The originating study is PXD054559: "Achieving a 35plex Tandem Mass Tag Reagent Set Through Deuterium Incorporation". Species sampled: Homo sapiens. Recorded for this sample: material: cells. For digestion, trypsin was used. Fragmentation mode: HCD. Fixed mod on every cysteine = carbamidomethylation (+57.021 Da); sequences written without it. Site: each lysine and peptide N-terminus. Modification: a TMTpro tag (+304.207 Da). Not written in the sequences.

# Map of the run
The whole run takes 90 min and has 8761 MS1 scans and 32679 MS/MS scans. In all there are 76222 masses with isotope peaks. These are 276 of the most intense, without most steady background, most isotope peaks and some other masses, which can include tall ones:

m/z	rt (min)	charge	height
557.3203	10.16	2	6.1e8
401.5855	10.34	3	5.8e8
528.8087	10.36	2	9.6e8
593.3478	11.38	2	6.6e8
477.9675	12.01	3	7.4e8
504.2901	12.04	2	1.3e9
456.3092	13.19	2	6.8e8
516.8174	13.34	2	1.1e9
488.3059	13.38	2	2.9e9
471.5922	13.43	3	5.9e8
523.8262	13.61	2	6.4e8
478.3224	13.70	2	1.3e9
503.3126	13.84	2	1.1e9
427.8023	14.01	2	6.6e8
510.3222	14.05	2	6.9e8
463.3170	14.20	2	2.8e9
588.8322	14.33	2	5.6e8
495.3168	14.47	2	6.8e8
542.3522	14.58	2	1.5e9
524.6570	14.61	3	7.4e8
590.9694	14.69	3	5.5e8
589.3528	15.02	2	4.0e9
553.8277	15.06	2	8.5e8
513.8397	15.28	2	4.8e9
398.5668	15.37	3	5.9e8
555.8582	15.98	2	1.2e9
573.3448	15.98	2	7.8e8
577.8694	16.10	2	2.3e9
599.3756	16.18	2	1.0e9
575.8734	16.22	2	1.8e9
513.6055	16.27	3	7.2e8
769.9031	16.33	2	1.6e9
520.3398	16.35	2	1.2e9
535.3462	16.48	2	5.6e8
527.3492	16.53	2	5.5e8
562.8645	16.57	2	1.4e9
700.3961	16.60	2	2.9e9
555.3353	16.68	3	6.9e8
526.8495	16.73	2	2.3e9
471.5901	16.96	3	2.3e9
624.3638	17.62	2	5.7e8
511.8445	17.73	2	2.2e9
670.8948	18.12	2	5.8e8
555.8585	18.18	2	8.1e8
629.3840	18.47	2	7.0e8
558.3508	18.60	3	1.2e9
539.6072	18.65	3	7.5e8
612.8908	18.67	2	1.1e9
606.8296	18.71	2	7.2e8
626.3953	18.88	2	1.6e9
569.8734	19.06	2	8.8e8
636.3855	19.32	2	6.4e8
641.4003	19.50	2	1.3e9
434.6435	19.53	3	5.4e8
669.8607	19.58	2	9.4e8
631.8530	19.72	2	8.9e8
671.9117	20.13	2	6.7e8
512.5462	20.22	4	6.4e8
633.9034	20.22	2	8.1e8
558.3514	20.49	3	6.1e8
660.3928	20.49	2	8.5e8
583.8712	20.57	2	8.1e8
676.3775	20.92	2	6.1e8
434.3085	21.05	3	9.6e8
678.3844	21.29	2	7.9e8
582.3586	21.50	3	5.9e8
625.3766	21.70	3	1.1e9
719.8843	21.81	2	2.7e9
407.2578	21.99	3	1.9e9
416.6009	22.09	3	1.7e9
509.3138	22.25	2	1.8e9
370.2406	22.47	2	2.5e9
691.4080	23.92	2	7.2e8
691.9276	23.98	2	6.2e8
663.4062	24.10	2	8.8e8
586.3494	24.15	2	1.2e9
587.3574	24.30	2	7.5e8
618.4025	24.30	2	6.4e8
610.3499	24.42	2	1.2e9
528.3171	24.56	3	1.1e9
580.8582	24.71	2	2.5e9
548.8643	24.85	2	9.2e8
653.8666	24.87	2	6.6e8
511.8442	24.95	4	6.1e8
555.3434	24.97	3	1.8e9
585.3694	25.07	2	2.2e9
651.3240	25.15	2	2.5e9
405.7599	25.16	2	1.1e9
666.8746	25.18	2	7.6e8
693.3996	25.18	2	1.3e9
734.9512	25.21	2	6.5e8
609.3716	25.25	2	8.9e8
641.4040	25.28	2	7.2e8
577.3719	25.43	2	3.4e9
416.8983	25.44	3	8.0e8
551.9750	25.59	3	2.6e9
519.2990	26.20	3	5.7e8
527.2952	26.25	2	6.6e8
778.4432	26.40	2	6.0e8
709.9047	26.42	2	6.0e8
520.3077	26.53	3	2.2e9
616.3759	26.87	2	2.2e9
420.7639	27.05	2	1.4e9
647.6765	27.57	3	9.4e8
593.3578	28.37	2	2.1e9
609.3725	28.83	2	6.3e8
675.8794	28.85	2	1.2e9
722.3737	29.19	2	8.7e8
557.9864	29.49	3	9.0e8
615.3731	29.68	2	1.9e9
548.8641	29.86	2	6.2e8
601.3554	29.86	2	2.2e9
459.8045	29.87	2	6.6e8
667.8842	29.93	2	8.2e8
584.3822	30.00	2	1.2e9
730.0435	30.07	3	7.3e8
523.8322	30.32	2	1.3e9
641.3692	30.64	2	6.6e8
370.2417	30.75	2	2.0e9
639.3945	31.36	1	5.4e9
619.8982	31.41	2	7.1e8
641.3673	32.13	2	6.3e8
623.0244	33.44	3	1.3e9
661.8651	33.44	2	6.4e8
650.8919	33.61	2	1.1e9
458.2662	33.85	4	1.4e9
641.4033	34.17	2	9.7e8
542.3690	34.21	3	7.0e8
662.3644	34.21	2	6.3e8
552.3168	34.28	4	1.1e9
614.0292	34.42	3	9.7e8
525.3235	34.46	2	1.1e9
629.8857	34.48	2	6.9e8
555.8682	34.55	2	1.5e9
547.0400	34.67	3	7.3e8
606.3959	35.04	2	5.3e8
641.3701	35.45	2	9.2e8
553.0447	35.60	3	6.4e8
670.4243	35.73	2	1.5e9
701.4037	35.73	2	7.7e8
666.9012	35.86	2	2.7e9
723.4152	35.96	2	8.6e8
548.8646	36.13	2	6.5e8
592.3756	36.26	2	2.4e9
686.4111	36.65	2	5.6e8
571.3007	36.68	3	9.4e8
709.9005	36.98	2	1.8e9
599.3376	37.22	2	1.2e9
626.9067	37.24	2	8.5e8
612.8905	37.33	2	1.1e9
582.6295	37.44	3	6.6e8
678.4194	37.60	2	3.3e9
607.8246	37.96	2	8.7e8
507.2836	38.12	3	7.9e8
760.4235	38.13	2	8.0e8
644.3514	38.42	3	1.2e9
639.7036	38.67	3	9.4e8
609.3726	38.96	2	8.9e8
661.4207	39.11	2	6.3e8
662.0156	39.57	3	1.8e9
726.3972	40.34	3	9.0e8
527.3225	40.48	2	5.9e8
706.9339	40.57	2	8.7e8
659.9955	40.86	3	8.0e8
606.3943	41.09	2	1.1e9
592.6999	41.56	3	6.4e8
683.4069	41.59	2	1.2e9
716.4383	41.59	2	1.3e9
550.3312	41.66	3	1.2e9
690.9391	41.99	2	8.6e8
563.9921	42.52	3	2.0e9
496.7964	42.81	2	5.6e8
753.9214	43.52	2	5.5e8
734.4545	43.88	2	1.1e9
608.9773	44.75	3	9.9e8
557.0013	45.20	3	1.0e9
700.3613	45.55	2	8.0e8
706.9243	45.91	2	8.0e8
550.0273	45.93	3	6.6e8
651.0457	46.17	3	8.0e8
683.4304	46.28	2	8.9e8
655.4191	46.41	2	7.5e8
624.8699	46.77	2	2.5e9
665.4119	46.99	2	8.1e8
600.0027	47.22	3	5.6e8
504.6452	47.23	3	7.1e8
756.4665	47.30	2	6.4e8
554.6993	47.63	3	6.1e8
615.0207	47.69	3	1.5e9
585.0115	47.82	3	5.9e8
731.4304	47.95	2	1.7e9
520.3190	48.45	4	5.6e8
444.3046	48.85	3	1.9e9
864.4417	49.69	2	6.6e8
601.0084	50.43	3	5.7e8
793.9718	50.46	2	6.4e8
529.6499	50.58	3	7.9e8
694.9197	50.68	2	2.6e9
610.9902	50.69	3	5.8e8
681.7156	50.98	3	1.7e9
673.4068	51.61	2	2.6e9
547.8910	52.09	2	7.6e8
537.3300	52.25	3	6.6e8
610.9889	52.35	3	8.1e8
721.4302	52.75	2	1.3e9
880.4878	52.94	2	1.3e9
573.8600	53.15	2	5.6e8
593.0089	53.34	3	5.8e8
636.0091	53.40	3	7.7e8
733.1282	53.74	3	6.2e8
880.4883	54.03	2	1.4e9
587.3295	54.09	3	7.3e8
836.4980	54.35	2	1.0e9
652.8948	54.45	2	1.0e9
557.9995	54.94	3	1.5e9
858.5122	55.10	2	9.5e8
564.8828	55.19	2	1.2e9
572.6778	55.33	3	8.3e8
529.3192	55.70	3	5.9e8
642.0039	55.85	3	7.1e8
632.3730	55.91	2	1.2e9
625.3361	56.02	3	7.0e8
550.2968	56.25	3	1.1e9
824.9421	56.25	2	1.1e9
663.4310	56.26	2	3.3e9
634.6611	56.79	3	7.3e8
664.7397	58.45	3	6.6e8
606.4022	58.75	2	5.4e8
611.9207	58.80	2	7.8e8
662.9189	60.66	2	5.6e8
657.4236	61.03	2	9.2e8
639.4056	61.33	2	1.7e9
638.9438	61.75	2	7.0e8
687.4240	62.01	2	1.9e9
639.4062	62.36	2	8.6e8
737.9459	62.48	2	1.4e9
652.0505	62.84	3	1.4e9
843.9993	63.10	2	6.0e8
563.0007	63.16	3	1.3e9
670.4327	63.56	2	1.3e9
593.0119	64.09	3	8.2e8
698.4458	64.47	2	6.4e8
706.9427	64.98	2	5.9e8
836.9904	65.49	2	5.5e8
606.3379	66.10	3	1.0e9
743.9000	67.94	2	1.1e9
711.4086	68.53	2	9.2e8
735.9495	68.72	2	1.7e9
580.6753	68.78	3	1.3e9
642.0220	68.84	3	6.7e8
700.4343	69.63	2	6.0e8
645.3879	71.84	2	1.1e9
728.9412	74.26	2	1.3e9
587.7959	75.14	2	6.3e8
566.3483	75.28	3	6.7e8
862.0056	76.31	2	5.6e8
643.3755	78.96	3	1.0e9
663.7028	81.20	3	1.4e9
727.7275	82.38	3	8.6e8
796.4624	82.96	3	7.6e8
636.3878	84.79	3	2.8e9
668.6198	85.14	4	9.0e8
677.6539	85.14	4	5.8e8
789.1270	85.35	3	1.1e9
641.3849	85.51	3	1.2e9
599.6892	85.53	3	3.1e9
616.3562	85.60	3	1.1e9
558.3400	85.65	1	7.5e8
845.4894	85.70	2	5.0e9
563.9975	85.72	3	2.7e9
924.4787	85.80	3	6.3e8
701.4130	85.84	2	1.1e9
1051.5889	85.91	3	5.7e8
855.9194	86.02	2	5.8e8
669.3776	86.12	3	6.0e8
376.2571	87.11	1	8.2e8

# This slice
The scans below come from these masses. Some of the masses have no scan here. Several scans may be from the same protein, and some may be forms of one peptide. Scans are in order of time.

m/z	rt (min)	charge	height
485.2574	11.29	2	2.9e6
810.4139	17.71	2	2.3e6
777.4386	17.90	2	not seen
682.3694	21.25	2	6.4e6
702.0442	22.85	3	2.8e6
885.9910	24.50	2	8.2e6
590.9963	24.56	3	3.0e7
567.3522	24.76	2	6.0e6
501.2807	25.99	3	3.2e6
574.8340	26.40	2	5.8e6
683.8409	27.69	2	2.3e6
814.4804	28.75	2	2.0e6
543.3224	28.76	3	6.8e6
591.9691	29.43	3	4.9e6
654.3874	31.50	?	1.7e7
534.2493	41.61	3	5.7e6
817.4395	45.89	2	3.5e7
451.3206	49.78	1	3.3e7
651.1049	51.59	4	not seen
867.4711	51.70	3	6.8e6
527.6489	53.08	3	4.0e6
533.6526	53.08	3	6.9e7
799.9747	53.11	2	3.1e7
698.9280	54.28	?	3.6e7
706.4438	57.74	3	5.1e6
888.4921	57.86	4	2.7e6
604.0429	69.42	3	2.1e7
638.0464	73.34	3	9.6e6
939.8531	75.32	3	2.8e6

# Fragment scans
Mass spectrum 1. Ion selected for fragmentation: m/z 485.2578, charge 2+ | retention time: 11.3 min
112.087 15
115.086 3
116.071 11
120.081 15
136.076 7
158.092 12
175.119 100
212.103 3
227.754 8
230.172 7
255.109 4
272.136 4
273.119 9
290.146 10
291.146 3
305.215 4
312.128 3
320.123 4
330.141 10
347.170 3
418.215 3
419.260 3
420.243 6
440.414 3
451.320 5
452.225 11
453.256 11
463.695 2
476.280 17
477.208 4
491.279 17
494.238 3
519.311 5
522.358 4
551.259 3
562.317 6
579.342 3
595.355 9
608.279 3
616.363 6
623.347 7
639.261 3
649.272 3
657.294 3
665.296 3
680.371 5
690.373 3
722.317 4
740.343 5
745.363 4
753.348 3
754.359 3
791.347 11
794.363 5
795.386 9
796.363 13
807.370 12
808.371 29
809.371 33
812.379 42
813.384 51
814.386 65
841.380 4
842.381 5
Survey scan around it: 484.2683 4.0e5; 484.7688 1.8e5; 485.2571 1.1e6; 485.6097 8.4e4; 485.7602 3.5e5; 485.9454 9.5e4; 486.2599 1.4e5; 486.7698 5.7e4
Candidate: GGGFGDR
ID confidence: 0.99
Could also be: none
Fragment ions:
* 175.12 = y1
* 290.15 = y2
* 347.17 = y3
* 494.24 = y4
* 551.26 = y5
* 608.28 = y6
* 419.26 = b2
* 476.28 = b3
* 623.35 = b4
* 680.37 = b5
* 795.39 = b6
* 158.09 = y1-NH3
* 272.14 = y2-H2O
* 273.12 = y2-NH3
* 330.14 = y3-NH3
* 477.21 = y4-NH3
* 595.36 = a4
* 320.12 = internal-FGD
* 112.09 = imm(R-NH3)
* 120.08 = imm(F)
* 305.22 = intact tag

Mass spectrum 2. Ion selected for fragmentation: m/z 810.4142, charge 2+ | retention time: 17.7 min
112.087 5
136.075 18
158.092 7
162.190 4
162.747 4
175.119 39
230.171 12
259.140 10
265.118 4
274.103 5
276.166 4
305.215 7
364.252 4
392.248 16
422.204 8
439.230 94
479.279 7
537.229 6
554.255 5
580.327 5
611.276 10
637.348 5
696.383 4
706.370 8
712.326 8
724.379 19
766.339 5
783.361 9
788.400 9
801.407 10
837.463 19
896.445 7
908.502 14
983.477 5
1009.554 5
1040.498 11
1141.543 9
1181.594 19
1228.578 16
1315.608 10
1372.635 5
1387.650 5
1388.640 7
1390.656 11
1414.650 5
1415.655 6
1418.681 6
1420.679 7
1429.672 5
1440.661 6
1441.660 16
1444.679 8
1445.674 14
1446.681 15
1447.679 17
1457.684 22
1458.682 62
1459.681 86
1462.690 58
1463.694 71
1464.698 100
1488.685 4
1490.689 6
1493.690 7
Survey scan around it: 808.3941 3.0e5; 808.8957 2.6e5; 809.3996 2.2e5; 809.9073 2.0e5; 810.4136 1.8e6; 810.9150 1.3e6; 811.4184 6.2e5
Candidate: SSTGSLATGDYTR
ID confidence: 0.99
Could also be: none
Fragment ions:
* 175.12 = y1
* 276.17 = y2
* 439.23 = y3
* 554.26 = y4
* 611.28 = y5
* 712.33 = y6
* 783.36 = y7
* 896.45 = y8
* 983.48 = y9
* 1040.50 = y10
* 1141.54 = y11
* 1228.58 = y12
* 392.25 = b1
* 479.28 = b2
* 580.33 = b3
* 637.35 = b4
* 724.38 = b5
* 837.46 = b6
* 908.50 = b7
* 1009.55 = b8
* 1181.59 = b10
* 158.09 = y1-NH3
* 259.14 = y2-NH3
* 422.20 = y3-NH3
* 537.23 = y4-NH3
* 766.34 = y7-NH3
* 706.37 = b5-H2O
* 364.25 = a1
* 696.38 = a5
* 801.41 = p-H2O++
* 274.10 = internal-TGD
* 112.09 = imm(R-NH3)
* 136.08 = imm(Y)
* 305.22 = intact tag

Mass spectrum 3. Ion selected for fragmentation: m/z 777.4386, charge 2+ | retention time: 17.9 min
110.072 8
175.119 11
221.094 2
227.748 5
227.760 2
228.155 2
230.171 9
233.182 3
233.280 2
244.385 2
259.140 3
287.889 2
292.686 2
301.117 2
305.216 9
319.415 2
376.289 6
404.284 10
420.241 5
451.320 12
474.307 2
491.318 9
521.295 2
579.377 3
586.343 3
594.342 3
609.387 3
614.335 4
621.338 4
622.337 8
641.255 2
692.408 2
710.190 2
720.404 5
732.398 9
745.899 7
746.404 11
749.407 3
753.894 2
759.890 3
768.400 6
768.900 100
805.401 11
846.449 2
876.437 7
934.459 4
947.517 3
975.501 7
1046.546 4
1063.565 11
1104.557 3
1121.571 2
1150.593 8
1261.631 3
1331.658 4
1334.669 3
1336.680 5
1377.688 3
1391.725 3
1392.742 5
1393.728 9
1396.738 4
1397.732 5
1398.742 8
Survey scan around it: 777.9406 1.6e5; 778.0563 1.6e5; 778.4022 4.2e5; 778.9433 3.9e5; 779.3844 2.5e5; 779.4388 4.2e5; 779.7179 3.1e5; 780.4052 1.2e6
Candidate: VSPEEEQK
ID confidence: 0.95
Could also be: none
Fragment ions:
* 451.32 = y1
* 579.38 = y2
* 1063.57 = y6
* 1150.59 = y7
* 404.28 = b1
* 491.32 = b2
* 846.45 = b5
* 975.50 = b6
* 1046.55 = y6-NH3
* 376.29 = a1
* 305.22 = intact tag

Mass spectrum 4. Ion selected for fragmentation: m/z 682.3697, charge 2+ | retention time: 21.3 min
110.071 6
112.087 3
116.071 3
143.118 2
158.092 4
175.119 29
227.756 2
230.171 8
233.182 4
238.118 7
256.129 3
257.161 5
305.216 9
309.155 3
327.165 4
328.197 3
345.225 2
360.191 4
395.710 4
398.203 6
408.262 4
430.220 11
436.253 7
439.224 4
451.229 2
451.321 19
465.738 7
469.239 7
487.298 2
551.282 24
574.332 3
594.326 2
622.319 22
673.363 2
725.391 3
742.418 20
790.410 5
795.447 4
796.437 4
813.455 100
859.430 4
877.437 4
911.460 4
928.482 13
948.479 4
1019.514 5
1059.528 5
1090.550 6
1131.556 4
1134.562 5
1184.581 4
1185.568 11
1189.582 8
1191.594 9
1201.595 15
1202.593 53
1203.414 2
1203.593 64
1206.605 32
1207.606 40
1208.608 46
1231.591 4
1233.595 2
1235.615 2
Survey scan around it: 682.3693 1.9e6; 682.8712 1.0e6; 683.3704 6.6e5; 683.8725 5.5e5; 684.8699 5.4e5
Candidate: MDAPASAAAVR
ID confidence: 0.99
Could also be: none
Fragment ions:
* 175.12 = y1
* 345.23 = y3
* 487.30 = y5
* 574.33 = y6
* 742.42 = y8
* 813.46 = y9
* 928.48 = y10
* 436.25 = b1
* 551.28 = b2
* 622.32 = b3
* 790.41 = b5
* 877.44 = b6
* 948.48 = b7
* 1019.51 = b8
* 1090.55 = b9
* 158.09 = y1-NH3
* 257.16 = y2-NH3
* 328.20 = y3-NH3
* 725.39 = y8-NH3
* 795.45 = y9-H2O
* 796.44 = y9-NH3
* 911.46 = y10-NH3
* 859.43 = b6-H2O
* 408.26 = a1
* 594.33 = a3
* 673.36 = p-H2O++
* 238.12 = internal-PAS-H2O
* 256.13 = internal-PAS
* 327.17 = internal-APAS
* 398.20 = internal-PASAA
* 469.24 = internal-PASAAA
* 112.09 = imm(R-NH3)
* 305.22 = intact tag

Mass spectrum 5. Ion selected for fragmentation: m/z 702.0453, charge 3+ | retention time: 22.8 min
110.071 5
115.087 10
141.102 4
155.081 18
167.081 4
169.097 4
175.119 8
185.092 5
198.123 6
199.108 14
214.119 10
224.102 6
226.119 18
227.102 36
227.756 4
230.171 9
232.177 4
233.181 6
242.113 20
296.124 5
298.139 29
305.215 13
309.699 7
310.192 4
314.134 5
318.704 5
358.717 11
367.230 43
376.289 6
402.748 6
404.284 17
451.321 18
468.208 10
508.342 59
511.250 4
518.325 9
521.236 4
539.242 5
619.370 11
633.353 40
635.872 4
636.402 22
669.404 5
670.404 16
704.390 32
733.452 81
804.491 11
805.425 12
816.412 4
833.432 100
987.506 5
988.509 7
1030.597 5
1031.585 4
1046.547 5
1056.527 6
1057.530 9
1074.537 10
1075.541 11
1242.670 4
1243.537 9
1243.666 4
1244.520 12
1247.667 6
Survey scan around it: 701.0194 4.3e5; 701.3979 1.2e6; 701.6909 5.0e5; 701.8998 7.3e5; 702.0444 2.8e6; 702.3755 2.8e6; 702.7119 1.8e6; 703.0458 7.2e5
Candidate: VNDAEPGSPEAPQGK
ID confidence: 0.99
Could also be: none
Fragment ions:
* 451.32 = y1
* 508.34 = y2
* 636.40 = y3
* 318.70 = y3++
* 733.45 = y4
* 367.23 = y4++
* 804.49 = y5
* 402.75 = y5++
* 404.28 = b1
* 518.33 = b2
* 633.35 = b3
* 704.39 = b4
* 833.43 = b5
* 987.51 = b7
* 1074.54 = b8
* 619.37 = y3-NH3
* 310.19 = y3-NH3++
* 358.72 = y4-NH3++
* 816.41 = b5-NH3
* 1056.53 = b8-H2O
* 376.29 = a1
* 1046.55 = a8
* 141.10 = internal-AP-CO
* 155.08 = internal-PG
* 167.08 = internal-SP-H2O
* 169.10 = internal-AP
* 185.09 = internal-SP
* 198.12 = internal-PQ-CO
* 199.11 = internal-EP-CO
* 224.10 = internal-PGS-H2O
* 226.12 = internal-PQ
* 227.10 = internal-EP
* 242.11 = internal-PGS
* 296.12 = internal-SPE-H2O
* 298.14 = internal-AEP
* 314.13 = internal-SPE
* 468.21 = internal-PGSPE
* 539.24 = internal-PGSPEA
* 305.22 = intact tag
* 1075.54 = b8 13C

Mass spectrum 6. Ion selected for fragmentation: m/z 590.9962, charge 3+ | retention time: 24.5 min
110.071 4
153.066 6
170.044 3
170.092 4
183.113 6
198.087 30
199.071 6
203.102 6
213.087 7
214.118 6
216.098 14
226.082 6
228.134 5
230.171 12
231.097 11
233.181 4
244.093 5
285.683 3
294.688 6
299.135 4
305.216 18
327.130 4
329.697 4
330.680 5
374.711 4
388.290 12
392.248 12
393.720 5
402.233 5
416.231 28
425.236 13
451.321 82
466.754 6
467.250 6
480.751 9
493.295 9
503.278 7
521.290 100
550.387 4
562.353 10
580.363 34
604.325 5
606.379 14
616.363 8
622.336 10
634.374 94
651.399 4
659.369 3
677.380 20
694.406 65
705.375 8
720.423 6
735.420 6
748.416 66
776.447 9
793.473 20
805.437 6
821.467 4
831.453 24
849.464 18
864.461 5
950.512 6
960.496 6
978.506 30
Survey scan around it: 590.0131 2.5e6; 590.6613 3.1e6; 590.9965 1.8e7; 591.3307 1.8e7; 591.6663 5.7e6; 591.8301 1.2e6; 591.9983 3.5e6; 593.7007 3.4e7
Candidate: SEINTEVNEK
ID confidence: 0.99
Could also be: none
Fragment ions:
* 451.32 = y1
* 580.36 = y2
* 694.41 = y3
* 793.47 = y4
* 392.25 = b1
* 521.29 = b2
* 634.37 = b3
* 748.42 = b4
* 849.46 = b5
* 978.51 = b6
* 562.35 = y2-H2O
* 677.38 = y3-NH3
* 776.45 = y4-NH3
* 503.28 = b2-H2O
* 616.36 = b3-H2O
* 831.45 = b5-H2O
* 960.50 = b6-H2O
* 493.30 = a2
* 606.38 = a3
* 720.42 = a4
* 821.47 = a5
* 950.51 = a6
* 198.09 = internal-NT-H2O
* 203.10 = internal-TE-CO
* 213.09 = internal-TE-H2O
* 214.12 = internal-VN
* 216.10 = internal-NT
* 226.08 = internal-NE-H2O
* 228.13 = internal-IN
* 231.10 = internal-TE
* 244.09 = internal-NE
* 305.22 = intact tag

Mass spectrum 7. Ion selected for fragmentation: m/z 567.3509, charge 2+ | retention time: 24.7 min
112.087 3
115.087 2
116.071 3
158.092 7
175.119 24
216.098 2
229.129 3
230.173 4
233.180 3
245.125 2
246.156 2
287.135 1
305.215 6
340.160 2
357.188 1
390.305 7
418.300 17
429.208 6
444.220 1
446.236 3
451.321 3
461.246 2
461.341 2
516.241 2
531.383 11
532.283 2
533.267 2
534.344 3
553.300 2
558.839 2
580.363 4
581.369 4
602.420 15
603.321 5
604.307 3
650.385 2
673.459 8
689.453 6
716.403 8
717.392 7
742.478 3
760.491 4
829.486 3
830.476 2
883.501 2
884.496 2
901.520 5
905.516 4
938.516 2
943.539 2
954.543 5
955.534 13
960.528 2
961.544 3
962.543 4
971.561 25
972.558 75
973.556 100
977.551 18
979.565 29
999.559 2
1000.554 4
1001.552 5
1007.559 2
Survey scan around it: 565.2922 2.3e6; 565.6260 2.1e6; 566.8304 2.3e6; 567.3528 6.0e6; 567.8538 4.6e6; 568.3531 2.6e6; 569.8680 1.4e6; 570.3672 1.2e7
Candidate: LLAASQAR
ID confidence: 0.99
Could also be: none
Fragment ions:
* 175.12 = y1
* 246.16 = y2
* 461.25 = y4
* 532.28 = y5
* 603.32 = y6
* 716.40 = y7
* 418.30 = b1
* 531.38 = b2
* 602.42 = b3
* 673.46 = b4
* 760.49 = b5
* 158.09 = y1-NH3
* 229.13 = y2-NH3
* 357.19 = y3-NH3
* 444.22 = y4-NH3
* 742.48 = b5-H2O
* 390.31 = a1
* 558.84 = p-NH3++
* 287.14 = internal-ASQ
* 112.09 = imm(R-NH3)
* 305.22 = intact tag
Likely also present: LLASPSSR, 2+, precursor 567.84. Ions: y4 446.24, y5 533.27, y6 604.31, b4 689.45, y7 717.39

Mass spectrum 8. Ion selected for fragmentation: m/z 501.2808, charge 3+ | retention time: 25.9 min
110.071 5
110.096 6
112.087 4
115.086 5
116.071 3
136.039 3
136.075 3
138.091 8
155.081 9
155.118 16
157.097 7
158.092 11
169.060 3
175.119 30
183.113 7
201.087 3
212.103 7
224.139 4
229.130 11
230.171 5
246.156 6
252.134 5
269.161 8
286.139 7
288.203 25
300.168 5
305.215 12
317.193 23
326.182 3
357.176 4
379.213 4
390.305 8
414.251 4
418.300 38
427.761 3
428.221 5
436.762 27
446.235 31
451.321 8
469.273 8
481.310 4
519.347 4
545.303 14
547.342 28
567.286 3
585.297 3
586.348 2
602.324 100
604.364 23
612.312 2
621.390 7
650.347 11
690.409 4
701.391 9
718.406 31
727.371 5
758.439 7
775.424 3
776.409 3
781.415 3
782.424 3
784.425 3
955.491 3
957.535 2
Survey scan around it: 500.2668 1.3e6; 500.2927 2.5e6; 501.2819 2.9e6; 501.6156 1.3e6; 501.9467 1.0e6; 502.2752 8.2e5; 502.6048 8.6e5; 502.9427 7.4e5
Candidate: LEGNT[Dehydrated]VGVEAAR
ID confidence: 0.90
Could also be: none
Fragment ions:
* 175.12 = y1
* 246.16 = y2
* 317.19 = y3
* 446.24 = y4
* 545.30 = y5
* 602.32 = y6
* 701.39 = y7
* 784.43 = y8
* 955.49 = y10
* 418.30 = b1
* 547.34 = b2
* 604.36 = b3
* 718.41 = b4
* 957.54 = b7
* 158.09 = y1-NH3
* 229.13 = y2-NH3
* 300.17 = y3-NH3
* 428.22 = y4-H2O
* 585.30 = y6-NH3
* 586.35 = b3-H2O
* 390.31 = a1
* 519.35 = a2
* 690.41 = a4
* 155.12 = internal-T[Dehydrated]V-CO
* 157.10 = internal-VG
* 183.11 = internal-T[Dehydrated]V
* 201.09 = internal-EA
* 286.14 = internal-GVE
* 357.18 = internal-GVEA
* 112.09 = imm(R-NH3)
* 305.22 = intact tag

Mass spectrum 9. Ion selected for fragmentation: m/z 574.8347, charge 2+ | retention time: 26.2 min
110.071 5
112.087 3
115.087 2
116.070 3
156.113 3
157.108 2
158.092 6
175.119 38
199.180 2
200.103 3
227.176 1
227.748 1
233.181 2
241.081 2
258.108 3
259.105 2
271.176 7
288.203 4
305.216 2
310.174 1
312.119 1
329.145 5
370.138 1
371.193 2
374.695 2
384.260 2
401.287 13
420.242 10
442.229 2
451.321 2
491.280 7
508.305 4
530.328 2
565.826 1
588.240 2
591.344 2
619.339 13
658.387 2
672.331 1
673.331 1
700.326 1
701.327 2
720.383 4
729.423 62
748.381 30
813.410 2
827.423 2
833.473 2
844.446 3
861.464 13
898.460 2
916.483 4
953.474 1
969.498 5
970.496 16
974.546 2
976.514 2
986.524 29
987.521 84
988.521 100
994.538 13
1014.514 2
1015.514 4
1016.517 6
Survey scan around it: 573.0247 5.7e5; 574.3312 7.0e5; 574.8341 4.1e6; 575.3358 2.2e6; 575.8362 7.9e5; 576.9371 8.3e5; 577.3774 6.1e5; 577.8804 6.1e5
Candidate: DAQELLR
ID confidence: 0.55
Could also be: DAQEIIR (0.35)
The I/L forms fit the peaks equally well.
Fragment ions, assuming the first:
* 175.12 = y1
* 288.20 = y2
* 401.29 = y3
* 530.33 = y4
* 658.39 = y5
* 729.42 = y6
* 420.24 = b1
* 491.28 = b2
* 619.34 = b3
* 748.38 = b4
* 861.46 = b5
* 974.55 = b6
* 157.11 = y1-H2O
* 158.09 = y1-NH3
* 271.18 = y2-NH3
* 384.26 = y3-NH3
* 591.34 = a3
* 720.38 = a4
* 833.47 = a5
* 565.83 = p-H2O++
* 329.15 = internal-AQE
* 371.19 = internal-QEL
* 442.23 = internal-AQEL
* 112.09 = imm(R-NH3)
* 305.22 = intact tag

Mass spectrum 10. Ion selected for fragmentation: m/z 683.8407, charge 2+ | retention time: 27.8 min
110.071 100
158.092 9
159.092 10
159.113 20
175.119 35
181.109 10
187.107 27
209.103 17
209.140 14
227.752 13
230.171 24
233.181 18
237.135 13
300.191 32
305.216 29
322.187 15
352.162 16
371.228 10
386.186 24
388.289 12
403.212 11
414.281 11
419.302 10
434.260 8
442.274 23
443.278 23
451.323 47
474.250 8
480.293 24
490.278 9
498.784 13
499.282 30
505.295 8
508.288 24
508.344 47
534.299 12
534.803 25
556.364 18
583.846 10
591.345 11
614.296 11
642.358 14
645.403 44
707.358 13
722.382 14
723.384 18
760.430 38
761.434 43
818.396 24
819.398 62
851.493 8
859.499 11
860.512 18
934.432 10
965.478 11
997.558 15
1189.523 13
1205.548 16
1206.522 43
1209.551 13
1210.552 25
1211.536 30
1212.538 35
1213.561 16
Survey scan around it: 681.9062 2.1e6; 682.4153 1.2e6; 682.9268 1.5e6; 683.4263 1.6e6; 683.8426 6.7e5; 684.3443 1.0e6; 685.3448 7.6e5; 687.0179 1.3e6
Candidate: EDGTWAPMR
ID confidence: 0.90
Could also be: none
Fragment ions:
* 175.12 = y1
* 403.21 = y3
* 474.25 = y4
* 818.40 = y7
* 434.26 = b1
* 707.36 = b4
* 158.09 = y1-NH3
* 386.19 = y3-NH3
* 159.09 = imm(W)
* 305.22 = intact tag

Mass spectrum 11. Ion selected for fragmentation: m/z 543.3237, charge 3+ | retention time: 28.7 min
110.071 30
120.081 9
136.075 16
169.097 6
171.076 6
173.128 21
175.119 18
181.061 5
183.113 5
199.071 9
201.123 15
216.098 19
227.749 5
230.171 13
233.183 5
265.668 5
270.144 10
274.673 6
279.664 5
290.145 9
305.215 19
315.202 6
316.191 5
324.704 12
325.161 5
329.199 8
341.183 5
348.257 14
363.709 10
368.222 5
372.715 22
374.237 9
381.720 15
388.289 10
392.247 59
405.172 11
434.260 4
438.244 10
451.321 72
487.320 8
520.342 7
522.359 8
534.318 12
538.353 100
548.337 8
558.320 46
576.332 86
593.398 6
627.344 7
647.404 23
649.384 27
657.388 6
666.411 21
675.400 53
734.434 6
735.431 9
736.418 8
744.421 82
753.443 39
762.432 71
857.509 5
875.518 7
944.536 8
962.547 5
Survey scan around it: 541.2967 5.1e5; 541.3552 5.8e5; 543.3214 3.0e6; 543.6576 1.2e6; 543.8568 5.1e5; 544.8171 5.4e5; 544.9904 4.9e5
Candidate: SPSVSLSQSK
ID confidence: 0.99
Could also be: none
Fragment ions:
* 451.32 = y1
* 538.35 = y2
* 666.41 = y3
* 753.44 = y4
* 392.25 = b1
* 576.33 = b3
* 675.40 = b4
* 762.43 = b5
* 875.52 = b6
* 962.55 = b7
* 520.34 = y2-H2O
* 649.38 = y3-NH3
* 324.70 = y3-H2O++
* 735.43 = y4-H2O
* 736.42 = y4-NH3
* 368.22 = y4-H2O++
* 558.32 = b3-H2O
* 657.39 = b4-H2O
* 744.42 = b5-H2O
* 857.51 = b6-H2O
* 944.54 = b7-H2O
* 548.34 = a3
* 647.40 = a4
* 734.43 = a5
* 173.13 = internal-SL-CO
* 183.11 = internal-SL-H2O
* 201.12 = internal-SL
* 216.10 = internal-SQ
* 305.22 = intact tag

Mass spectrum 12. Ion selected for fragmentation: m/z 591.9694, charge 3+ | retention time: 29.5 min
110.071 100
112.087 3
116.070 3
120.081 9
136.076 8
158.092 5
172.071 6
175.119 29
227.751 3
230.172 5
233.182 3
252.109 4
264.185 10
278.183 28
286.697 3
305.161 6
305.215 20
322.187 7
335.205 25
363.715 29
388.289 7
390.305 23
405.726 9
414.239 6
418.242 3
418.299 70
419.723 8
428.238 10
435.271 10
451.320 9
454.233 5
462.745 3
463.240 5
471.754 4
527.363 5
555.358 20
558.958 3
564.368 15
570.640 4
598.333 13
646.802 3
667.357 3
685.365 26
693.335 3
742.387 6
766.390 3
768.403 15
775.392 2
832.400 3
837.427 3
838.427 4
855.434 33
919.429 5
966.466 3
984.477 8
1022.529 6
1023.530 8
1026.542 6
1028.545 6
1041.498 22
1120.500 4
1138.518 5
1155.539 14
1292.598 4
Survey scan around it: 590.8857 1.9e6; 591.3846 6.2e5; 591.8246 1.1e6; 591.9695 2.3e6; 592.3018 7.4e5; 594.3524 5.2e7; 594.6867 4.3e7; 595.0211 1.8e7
Candidate: IHNGESM[Oxidation]SYLFR
ID confidence: 0.99
Could also be: none
Fragment ions:
* 175.12 = y1
* 322.19 = y2
* 435.27 = y3
* 598.33 = y4
* 685.37 = y5
* 832.40 = y6
* 919.43 = y7
* 418.30 = b1
* 555.36 = b2
* 278.18 = b2++
* 335.21 = b3++
* 363.72 = b4++
* 428.24 = b5++
* 471.75 = b6++
* 158.09 = y1-NH3
* 305.16 = y2-NH3
* 418.24 = y3-NH3
* 667.36 = y5-H2O
* 768.40 = y6-CH4SO
* 855.43 = y7-CH4SO
* 984.48 = y8-CH4SO
* 1041.50 = y9-CH4SO
* 1155.54 = y10-CH4SO
* 1292.60 = y11-CH4SO
* 838.43 = b5-NH3
* 419.72 = b5-NH3++
* 462.75 = b6-H2O++
* 463.24 = b6-NH3++
* 390.31 = a1
* 527.36 = a2
* 570.64 = p-CH4SO+++
* 172.07 = internal-NG
* 252.11 = internal-HN
* 110.07 = imm(H)
* 112.09 = imm(R-NH3)
* 120.08 = imm(F)
* 136.08 = imm(Y)
* 305.22 = intact tag

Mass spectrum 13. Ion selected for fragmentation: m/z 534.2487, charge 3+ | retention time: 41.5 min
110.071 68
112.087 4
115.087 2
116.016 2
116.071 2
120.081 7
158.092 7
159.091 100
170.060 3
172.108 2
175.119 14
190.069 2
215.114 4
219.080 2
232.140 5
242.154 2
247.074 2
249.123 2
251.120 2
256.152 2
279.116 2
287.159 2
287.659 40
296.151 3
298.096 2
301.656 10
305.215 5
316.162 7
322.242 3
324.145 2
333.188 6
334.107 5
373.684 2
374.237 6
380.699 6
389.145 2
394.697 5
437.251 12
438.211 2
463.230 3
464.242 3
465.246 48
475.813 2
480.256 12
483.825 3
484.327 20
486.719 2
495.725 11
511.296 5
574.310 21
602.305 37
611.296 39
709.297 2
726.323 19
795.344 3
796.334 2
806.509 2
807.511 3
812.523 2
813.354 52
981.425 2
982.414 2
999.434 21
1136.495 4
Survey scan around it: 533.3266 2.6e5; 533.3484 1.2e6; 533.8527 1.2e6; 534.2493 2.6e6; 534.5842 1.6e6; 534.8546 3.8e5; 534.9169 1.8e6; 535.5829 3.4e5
Candidate: CHWSDMFTGR
ID confidence: 0.99
Could also be: none
Fragment ions:
* 175.12 = y1
* 232.14 = y2
* 333.19 = y3
* 480.26 = y4
* 611.30 = y5
* 726.32 = y6
* 813.35 = y7
* 999.43 = y8
* 1136.50 = y9
* 465.25 = b1
* 602.31 = b2
* 301.66 = b2++
* 394.70 = b3++
* 438.21 = b4++
* 495.73 = b5++
* 158.09 = y1-NH3
* 215.11 = y2-NH3
* 316.16 = y3-NH3
* 463.23 = y4-NH3
* 709.30 = y6-NH3
* 795.34 = y7-H2O
* 796.33 = y7-NH3
* 981.43 = y8-H2O
* 982.41 = y8-NH3
* 486.72 = b5-H2O++
* 437.25 = a1
* 574.31 = a2
* 219.08 = internal-DM-CO
* 247.07 = internal-DM
* 249.12 = internal-FT
* 251.12 = internal-MF-CO
* 279.12 = internal-MF
* 296.15 = internal-HW-CO
* 324.15 = internal-HW
* 334.11 = internal-SDM
* 389.15 = internal-WSD
* 110.07 = imm(H)
* 112.09 = imm(R-NH3)
* 120.08 = imm(F)
* 159.09 = imm(W)
* 305.22 = intact tag

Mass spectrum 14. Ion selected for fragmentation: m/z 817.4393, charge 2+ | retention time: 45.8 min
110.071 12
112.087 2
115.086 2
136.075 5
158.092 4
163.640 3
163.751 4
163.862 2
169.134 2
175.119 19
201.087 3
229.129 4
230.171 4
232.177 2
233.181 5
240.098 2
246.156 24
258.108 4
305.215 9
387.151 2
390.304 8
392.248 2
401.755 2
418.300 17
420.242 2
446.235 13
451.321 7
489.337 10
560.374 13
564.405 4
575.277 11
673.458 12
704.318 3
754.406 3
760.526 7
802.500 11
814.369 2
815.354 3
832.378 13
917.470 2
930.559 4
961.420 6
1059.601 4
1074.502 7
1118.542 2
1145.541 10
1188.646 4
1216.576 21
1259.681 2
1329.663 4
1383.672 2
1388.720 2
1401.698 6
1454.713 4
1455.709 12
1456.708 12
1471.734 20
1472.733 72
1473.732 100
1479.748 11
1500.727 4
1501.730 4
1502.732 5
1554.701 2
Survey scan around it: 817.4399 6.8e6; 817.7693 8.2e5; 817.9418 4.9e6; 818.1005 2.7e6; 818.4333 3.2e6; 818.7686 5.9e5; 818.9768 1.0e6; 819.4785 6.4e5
Candidate: LAALEQEEAEAR
ID confidence: 0.99
Could also be: none
Fragment ions:
* 175.12 = y1
* 246.16 = y2
* 446.24 = y4
* 575.28 = y5
* 704.32 = y6
* 832.38 = y7
* 961.42 = y8
* 1074.50 = y9
* 1145.54 = y10
* 1216.58 = y11
* 418.30 = b1
* 489.34 = b2
* 560.37 = b3
* 673.46 = b4
* 802.50 = b5
* 930.56 = b6
* 1059.60 = b7
* 1188.65 = b8
* 1259.68 = b9
* 1388.72 = b10
* 158.09 = y1-NH3
* 229.13 = y2-NH3
* 814.37 = y7-H2O
* 815.35 = y7-NH3
* 390.30 = a1
* 387.15 = internal-EQE
* 112.09 = imm(R-NH3)
* 305.22 = intact tag

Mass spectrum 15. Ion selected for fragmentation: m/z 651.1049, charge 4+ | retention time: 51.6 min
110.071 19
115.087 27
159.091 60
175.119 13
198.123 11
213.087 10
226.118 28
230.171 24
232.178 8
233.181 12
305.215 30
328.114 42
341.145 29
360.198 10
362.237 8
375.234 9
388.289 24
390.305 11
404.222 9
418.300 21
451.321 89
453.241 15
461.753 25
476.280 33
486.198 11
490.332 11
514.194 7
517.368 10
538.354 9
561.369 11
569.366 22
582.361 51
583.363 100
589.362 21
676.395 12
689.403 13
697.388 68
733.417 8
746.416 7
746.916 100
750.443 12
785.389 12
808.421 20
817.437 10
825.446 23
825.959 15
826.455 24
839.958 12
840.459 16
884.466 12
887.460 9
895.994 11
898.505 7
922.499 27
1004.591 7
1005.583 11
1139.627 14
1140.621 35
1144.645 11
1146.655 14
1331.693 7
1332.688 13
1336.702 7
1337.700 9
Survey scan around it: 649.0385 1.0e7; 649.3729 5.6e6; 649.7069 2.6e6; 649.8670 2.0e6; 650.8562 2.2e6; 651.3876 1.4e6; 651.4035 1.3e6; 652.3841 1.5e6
Candidate: GNLSGKPDDWPQDMK picked at isotope +1
ID confidence: 0.99
Could also be: none
Fragment ions:
* 451.32 = y1
* 582.36 = y2
* 697.39 = y3
* 825.45 = y4
* 922.50 = y5
* 461.75 = y5++
* 362.24 = b1
* 476.28 = b2
* 589.36 = b3
* 676.40 = b4
* 733.42 = b5
* 583.36 = b6++
* 689.40 = b8++
* 746.92 = b9++
* 839.96 = b10++
* 808.42 = y4-NH3
* 404.22 = y4-H2O++
* 453.24 = y5-NH3++
* 561.37 = a3
* 198.12 = internal-PQ-CO
* 213.09 = internal-PD
* 226.12 = internal-PQ
* 328.11 = internal-PDD
* 341.15 = internal-PQD
* 490.33 = internal-GK
* 514.19 = internal-PDDW
* 159.09 = imm(W)
* 305.22 = intact tag
* 826.46 = y4 13C
* 840.46 = b10++ 13C

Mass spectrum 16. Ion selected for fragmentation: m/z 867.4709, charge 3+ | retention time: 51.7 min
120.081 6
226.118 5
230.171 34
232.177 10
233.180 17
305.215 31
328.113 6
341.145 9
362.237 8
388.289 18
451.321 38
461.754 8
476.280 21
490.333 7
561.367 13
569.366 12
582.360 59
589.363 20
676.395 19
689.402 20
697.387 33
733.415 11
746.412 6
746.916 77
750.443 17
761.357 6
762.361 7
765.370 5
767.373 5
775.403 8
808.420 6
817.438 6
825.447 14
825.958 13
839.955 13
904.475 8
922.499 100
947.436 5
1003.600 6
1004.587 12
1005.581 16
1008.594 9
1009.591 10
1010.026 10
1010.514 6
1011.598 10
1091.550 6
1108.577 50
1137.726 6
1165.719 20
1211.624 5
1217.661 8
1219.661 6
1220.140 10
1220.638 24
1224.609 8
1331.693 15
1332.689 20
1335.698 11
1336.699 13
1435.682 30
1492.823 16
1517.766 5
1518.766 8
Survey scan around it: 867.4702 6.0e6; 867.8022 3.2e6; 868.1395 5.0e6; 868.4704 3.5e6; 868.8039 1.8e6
Candidate: GNLSGKPDDWPQDMK
ID confidence: 0.99
Could also be: none
Fragment ions:
* 451.32 = y1
* 582.36 = y2
* 697.39 = y3
* 825.45 = y4
* 922.50 = y5
* 461.75 = y5++
* 1108.58 = y6
* 1435.68 = y9
* 362.24 = b1
* 476.28 = b2
* 589.36 = b3
* 676.40 = b4
* 733.42 = b5
* 1165.72 = b6
* 689.40 = b8++
* 1492.82 = b9
* 746.92 = b9++
* 839.96 = b10++
* 1010.03 = b13++
* 808.42 = y4-NH3
* 1091.55 = y6-NH3
* 561.37 = a3
* 1137.73 = a6
* 226.12 = internal-PQ
* 328.11 = internal-PDD
* 341.15 = internal-PQD
* 490.33 = internal-GK
* 305.22 = intact tag

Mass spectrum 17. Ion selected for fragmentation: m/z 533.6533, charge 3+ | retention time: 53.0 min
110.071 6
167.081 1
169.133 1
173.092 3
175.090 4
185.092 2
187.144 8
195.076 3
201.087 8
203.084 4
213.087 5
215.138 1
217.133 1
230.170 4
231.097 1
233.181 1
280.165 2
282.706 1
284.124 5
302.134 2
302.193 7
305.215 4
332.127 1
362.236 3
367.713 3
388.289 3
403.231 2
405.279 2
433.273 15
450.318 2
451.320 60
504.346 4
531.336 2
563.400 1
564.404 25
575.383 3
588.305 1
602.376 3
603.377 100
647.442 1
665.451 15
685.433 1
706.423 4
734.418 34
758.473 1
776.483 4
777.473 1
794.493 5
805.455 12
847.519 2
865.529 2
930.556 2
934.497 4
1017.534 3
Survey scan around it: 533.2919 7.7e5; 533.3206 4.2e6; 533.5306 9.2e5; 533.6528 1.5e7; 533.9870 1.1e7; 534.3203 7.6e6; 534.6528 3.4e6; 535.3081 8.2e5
Candidate: GAVAMAETLK
ID confidence: 0.99
Could also be: none
Fragment ions:
* 451.32 = y1
* 564.40 = y2
* 282.71 = y2++
* 665.45 = y3
* 794.49 = y4
* 865.53 = y5
* 362.24 = b1
* 433.27 = b2
* 603.38 = b4
* 734.42 = b5
* 805.46 = b6
* 934.50 = b7
* 647.44 = y3-H2O
* 776.48 = y4-H2O
* 777.47 = y4-NH3
* 847.52 = y5-H2O
* 1017.53 = b8-H2O
* 405.28 = a2
* 504.35 = a3
* 575.38 = a4
* 706.42 = a5
* 173.09 = internal-AE-CO
* 175.09 = internal-AM-CO
* 187.14 = internal-TL-CO
* 201.09 = internal-AE
* 203.08 = internal-AM
* 213.09 = internal-ET-H2O
* 215.14 = internal-TL
* 231.10 = internal-ET
* 284.12 = internal-AET-H2O
* 302.13 = internal-AET
* 332.13 = internal-MAE
* 305.22 = intact tag

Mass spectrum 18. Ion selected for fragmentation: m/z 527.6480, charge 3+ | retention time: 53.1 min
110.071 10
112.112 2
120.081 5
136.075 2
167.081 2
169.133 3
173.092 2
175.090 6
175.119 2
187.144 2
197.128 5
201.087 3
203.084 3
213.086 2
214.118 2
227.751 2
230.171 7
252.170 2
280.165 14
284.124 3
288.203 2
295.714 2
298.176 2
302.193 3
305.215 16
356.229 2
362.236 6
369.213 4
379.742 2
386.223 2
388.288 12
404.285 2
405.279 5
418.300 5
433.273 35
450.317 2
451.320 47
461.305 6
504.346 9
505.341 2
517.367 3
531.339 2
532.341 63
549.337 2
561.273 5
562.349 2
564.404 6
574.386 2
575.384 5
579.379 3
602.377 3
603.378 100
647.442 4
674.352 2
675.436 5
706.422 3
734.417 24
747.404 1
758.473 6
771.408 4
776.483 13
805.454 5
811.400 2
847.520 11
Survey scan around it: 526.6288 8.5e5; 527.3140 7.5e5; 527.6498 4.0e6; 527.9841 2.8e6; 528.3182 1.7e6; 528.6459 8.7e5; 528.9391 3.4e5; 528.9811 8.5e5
Compared with scan 17, the neutral mass is about 18.02 Da lighter. Recurring here: scan 17's b1, b2, b4, b5, b6, y1 and y2. Shifted by that mass: that scan's y3 to 647.44, y4 to 776.48, y5 to 847.52.
Candidate: GAVAMAET[Dehydrated]LK
ID confidence: 0.85
Could also be: another sequence or form (0.15)
Fragment ions:
* 451.32 = y1
* 564.40 = y2
* 647.44 = y3
* 776.48 = y4
* 847.52 = y5
* 362.24 = b1
* 433.27 = b2
* 532.34 = b3
* 603.38 = b4
* 734.42 = b5
* 805.45 = b6
* 758.47 = y4-H2O
* 379.74 = y4-H2O++
* 405.28 = a2
* 504.35 = a3
* 575.38 = a4
* 706.42 = a5
* 169.13 = internal-T[Dehydrated]L-CO
* 173.09 = internal-AE-CO
* 175.09 = internal-AM-CO
* 197.13 = internal-T[Dehydrated]L
* 201.09 = internal-AE
* 203.08 = internal-AM
* 213.09 = internal-ET[Dehydrated]
* 284.12 = internal-AET[Dehydrated]
* 305.22 = intact tag

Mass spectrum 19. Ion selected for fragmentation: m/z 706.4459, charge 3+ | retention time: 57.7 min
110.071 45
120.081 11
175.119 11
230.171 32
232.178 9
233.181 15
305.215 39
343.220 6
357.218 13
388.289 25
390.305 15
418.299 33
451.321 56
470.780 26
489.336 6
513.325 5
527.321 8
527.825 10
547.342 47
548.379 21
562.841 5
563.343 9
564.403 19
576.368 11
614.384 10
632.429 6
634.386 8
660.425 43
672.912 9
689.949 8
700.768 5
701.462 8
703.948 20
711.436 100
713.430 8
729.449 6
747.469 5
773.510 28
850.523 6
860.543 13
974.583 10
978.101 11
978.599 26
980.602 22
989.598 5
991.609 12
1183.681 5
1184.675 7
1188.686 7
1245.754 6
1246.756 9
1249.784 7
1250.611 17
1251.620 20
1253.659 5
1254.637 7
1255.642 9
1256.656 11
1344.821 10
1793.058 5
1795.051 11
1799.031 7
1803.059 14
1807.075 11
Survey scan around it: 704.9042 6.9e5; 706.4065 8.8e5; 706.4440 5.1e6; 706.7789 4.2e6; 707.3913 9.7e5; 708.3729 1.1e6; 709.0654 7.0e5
Candidate: LEIISNKPYK
ID confidence: 0.99
Could also be: none
Fragment ions:
* 451.32 = y1
* 614.38 = y2
* 711.44 = y3
* 1344.82 = y6
* 672.91 = y6++
* 729.45 = y7++
* 850.52 = y9++
* 418.30 = b1
* 547.34 = b2
* 660.43 = b3
* 773.51 = b4
* 860.54 = b5
* 974.58 = b6
* 703.95 = b7++
* 390.31 = a1
* 632.43 = a3
* 700.77 = p-NH3+++
* 634.39 = internal-SNK
* 747.47 = internal-ISNK
* 305.22 = intact tag

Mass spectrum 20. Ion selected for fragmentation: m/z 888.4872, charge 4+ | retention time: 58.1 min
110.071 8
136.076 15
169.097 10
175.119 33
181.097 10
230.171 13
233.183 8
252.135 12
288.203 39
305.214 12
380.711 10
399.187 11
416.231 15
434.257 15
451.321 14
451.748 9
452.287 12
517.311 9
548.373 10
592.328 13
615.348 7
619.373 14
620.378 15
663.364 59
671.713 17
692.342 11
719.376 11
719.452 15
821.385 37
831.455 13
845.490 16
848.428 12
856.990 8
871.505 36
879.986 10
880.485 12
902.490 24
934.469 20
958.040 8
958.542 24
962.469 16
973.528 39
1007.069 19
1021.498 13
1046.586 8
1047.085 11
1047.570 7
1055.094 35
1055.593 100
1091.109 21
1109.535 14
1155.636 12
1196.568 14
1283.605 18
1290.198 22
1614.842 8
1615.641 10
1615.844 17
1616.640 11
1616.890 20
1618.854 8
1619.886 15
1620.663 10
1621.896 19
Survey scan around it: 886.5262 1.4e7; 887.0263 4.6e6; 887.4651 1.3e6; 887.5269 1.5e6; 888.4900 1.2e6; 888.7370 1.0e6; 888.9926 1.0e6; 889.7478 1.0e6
Candidate: ESAAPAAAPTAEAPPPSVVTRPEPQALPSPAIR
ID confidence: 0.90
Could also be: none
Fragment ions:
* 175.12 = y1
* 288.20 = y2
* 958.04 = y18++
* 1055.09 = y20++
* 434.26 = b1
* 592.33 = b3
* 663.36 = b4
* 831.46 = b6
* 902.49 = b7
* 973.53 = b8
* 856.99 = y16-H2O++
* 1046.59 = y20-NH3++
* 399.19 = internal-PTAE
* 305.21 = intact tag
* 1047.09 = y20-NH3++ 13C

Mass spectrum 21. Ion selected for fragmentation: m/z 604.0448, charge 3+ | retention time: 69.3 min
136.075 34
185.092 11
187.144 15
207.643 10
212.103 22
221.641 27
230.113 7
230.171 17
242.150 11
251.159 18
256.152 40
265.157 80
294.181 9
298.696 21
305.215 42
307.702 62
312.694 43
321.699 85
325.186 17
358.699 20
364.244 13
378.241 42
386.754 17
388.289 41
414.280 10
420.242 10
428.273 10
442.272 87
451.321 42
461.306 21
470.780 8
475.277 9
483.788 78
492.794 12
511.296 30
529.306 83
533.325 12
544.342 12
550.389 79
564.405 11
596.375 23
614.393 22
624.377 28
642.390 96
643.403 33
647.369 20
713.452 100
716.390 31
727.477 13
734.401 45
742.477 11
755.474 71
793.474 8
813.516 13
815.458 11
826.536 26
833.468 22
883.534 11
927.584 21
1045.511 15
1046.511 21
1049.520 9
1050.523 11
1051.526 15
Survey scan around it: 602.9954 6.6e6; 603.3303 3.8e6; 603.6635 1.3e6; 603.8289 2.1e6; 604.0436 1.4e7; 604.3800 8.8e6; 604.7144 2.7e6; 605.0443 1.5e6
Candidate: HSLLQTLYKV
ID confidence: 0.90
Could also be: none
Fragment ions:
* 550.39 = y2
* 713.45 = y3
* 826.54 = y4
* 927.58 = y5
* 442.27 = b1
* 221.64 = b1++
* 529.31 = b2
* 265.16 = b2++
* 642.39 = b3
* 321.70 = b3++
* 755.47 = b4
* 378.24 = b4++
* 883.53 = b5
* 492.79 = b6++
* 511.30 = b2-H2O
* 256.15 = b2-H2O++
* 624.38 = b3-H2O
* 312.69 = b3-H2O++
* 483.79 = b6-H2O++
* 414.28 = a1
* 614.39 = a3
* 727.48 = a4
* 212.10 = internal-QT-H2O
* 230.11 = internal-QT
* 242.15 = internal-LQ
* 596.38 = internal-YK
* 136.08 = imm(Y)
* 305.22 = intact tag

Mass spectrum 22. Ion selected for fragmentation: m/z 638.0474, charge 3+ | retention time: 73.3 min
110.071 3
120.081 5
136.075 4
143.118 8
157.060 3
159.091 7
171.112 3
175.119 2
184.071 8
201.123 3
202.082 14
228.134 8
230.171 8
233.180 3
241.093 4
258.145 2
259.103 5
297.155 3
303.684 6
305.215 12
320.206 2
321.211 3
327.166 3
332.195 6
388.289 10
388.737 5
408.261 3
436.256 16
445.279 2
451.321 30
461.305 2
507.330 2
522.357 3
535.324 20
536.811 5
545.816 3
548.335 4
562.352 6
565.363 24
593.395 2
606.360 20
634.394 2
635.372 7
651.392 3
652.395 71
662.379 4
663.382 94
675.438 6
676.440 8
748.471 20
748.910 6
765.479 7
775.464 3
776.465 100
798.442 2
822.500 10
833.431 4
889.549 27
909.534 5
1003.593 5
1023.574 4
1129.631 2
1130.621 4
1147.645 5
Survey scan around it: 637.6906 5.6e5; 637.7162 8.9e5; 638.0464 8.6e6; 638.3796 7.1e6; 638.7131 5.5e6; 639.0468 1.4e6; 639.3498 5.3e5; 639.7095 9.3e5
Candidate: MVAGLLNSGISNK
ID confidence: 0.99
Could also be: none
Fragment ions:
* 451.32 = y1
* 565.36 = y2
* 652.40 = y3
* 765.48 = y4
* 822.50 = y5
* 909.53 = y6
* 1023.57 = y7
* 436.26 = b1
* 535.32 = b2
* 606.36 = b3
* 663.38 = b4
* 776.47 = b5
* 889.55 = b6
* 1003.59 = b7
* 1147.65 = b9
* 548.34 = y2-NH3
* 635.37 = y3-NH3
* 1129.63 = b9-H2O
* 1130.62 = b9-NH3
* 408.26 = a1
* 507.33 = a2
* 748.47 = a5
* 143.12 = internal-VA-CO
* 171.11 = internal-VA
* 184.07 = internal-NS-H2O
* 201.12 = internal-IS
* 202.08 = internal-NS
* 228.13 = internal-LN
* 241.09 = internal-NSG-H2O
* 258.15 = internal-SGI
* 259.10 = internal-NSG
* 305.22 = intact tag

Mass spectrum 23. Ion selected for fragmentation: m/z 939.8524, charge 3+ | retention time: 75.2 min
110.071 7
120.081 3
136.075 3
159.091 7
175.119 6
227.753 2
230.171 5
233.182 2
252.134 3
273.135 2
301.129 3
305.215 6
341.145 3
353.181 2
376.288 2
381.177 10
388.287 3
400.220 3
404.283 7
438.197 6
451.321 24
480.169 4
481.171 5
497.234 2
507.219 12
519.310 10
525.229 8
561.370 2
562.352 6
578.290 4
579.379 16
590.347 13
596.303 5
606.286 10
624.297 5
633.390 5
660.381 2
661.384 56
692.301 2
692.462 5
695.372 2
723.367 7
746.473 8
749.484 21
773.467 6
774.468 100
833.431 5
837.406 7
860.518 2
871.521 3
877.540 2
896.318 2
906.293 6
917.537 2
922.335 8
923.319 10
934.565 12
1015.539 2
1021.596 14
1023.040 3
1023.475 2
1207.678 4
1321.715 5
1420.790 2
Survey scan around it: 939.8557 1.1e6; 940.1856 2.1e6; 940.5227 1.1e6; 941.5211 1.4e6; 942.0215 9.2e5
Candidate: VDAALPPGEGSVVNWSGQGLQK
ID confidence: 0.99
Could also be: none
Fragment ions:
* 451.32 = y1
* 579.38 = y2
* 692.46 = y3
* 749.48 = y4
* 877.54 = y5
* 934.57 = y6
* 1021.60 = y7
* 1207.68 = y8
* 1321.72 = y9
* 1420.79 = y10
* 404.28 = b1
* 519.31 = b2
* 590.35 = b3
* 661.38 = b4
* 774.47 = b5
* 871.52 = b6
* 561.37 = y2-H2O
* 860.52 = y5-NH3
* 917.54 = y6-NH3
* 376.29 = a1
* 562.35 = a3
* 633.39 = a4
* 746.47 = a5
* 252.13 = internal-PPG
* 273.14 = internal-NW-CO
* 301.13 = internal-NW
* 341.15 = internal-PGEG
* 381.18 = internal-PPGE
* 400.22 = internal-SVVN
* 438.20 = internal-PPGEG
* 525.23 = internal-PPGEGS
* 159.09 = imm(W)
* 305.22 = intact tag

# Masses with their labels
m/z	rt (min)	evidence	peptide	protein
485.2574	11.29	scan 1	GGGFGDR	DDX17
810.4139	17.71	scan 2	SSTGSLATGDYTR	UMPS
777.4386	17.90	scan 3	VSPEEEQK	DIS3L
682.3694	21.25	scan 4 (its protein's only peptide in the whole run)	MDAPASAAAVR	AKR7A2 (rests on one peptide)
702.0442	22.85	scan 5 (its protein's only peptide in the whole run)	VNDAEPGSPEAPQGK	DDX51 (rests on one peptide)
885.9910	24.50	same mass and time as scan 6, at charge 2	SEINTEVNEK	CEP97
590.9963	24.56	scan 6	SEINTEVNEK	CEP97
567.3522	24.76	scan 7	LLAASQAR	PPL
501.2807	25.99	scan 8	LEGNT[Dehydrated]VGVEAAR	RANGAP1
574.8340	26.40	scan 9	DAQELLR (I or L uncertain)	PPL (or a close relative)
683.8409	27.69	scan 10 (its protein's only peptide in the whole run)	EDGTWAPMR	PIAS1 (rests on one peptide)
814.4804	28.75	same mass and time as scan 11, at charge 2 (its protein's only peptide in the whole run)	SPSVSLSQSK	CEP350 (rests on one peptide)
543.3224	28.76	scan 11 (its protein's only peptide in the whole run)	SPSVSLSQSK	CEP350 (rests on one peptide)
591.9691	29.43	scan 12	IHNGESM[Oxidation]SYLFR	PRPSAP2
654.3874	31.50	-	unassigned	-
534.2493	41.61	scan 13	CHWSDMFTGR	RANGAP1
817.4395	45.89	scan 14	LAALEQEEAEAR	PPL
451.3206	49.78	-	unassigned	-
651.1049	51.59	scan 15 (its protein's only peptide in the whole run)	GNLSGKPDDWPQDMK picked at isotope +1	LENG8 (rests on one peptide)
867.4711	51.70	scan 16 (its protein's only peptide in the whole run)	GNLSGKPDDWPQDMK	LENG8 (rests on one peptide)
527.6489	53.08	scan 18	GAVAMAET[Dehydrated]LK	RANGAP1
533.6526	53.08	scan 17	GAVAMAETLK	RANGAP1
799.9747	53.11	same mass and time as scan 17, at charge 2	GAVAMAETLK	RANGAP1
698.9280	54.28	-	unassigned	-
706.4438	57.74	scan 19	LEIISNKPYK	DIS3L
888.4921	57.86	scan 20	ESAAPAAAPTAEAPPPSVVTRPEPQALPSPAIR	DDX17
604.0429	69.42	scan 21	HSLLQTLYKV	RANGAP1
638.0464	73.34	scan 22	MVAGLLNSGISNK	PRR14L
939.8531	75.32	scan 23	VDAALPPGEGSVVNWSGQGLQK	CEP97

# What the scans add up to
- Scans 1 and 20: 2 peptides of Probable ATP-dependent RNA helicase DDX17 (DDX17, Q92841). These scans cover residues 36-68 and 82-88 of its 729 residues.
- Scans 3 and 19: 2 peptides of DIS3-like exonuclease 1 (DIS3L, Q8TF46). These scans cover residues 457-464 and 969-978 of its 1054 residues.
- Scans 6 and 23: 2 peptides of Centrosomal protein of 97 kDa (CEP97, Q8IW35). These scans cover residues 6-27 and 469-478 of its 865 residues.
- Scans 7, 9 and 14: 3 peptides of Periplakin (PPL, O60437). These scans cover residues 201-208, 331-337 and 1427-1438 of its 1756 residues. 1 of the peptides could also come from a close relative.
- Scans 8, 13, 17, 18 and 21: 4 peptides of Ran GTPase-activating protein 1 (RANGAP1, P46060). These scans cover residues 56-67, 82-91, 252-261 and 578-587 of its 587 residues.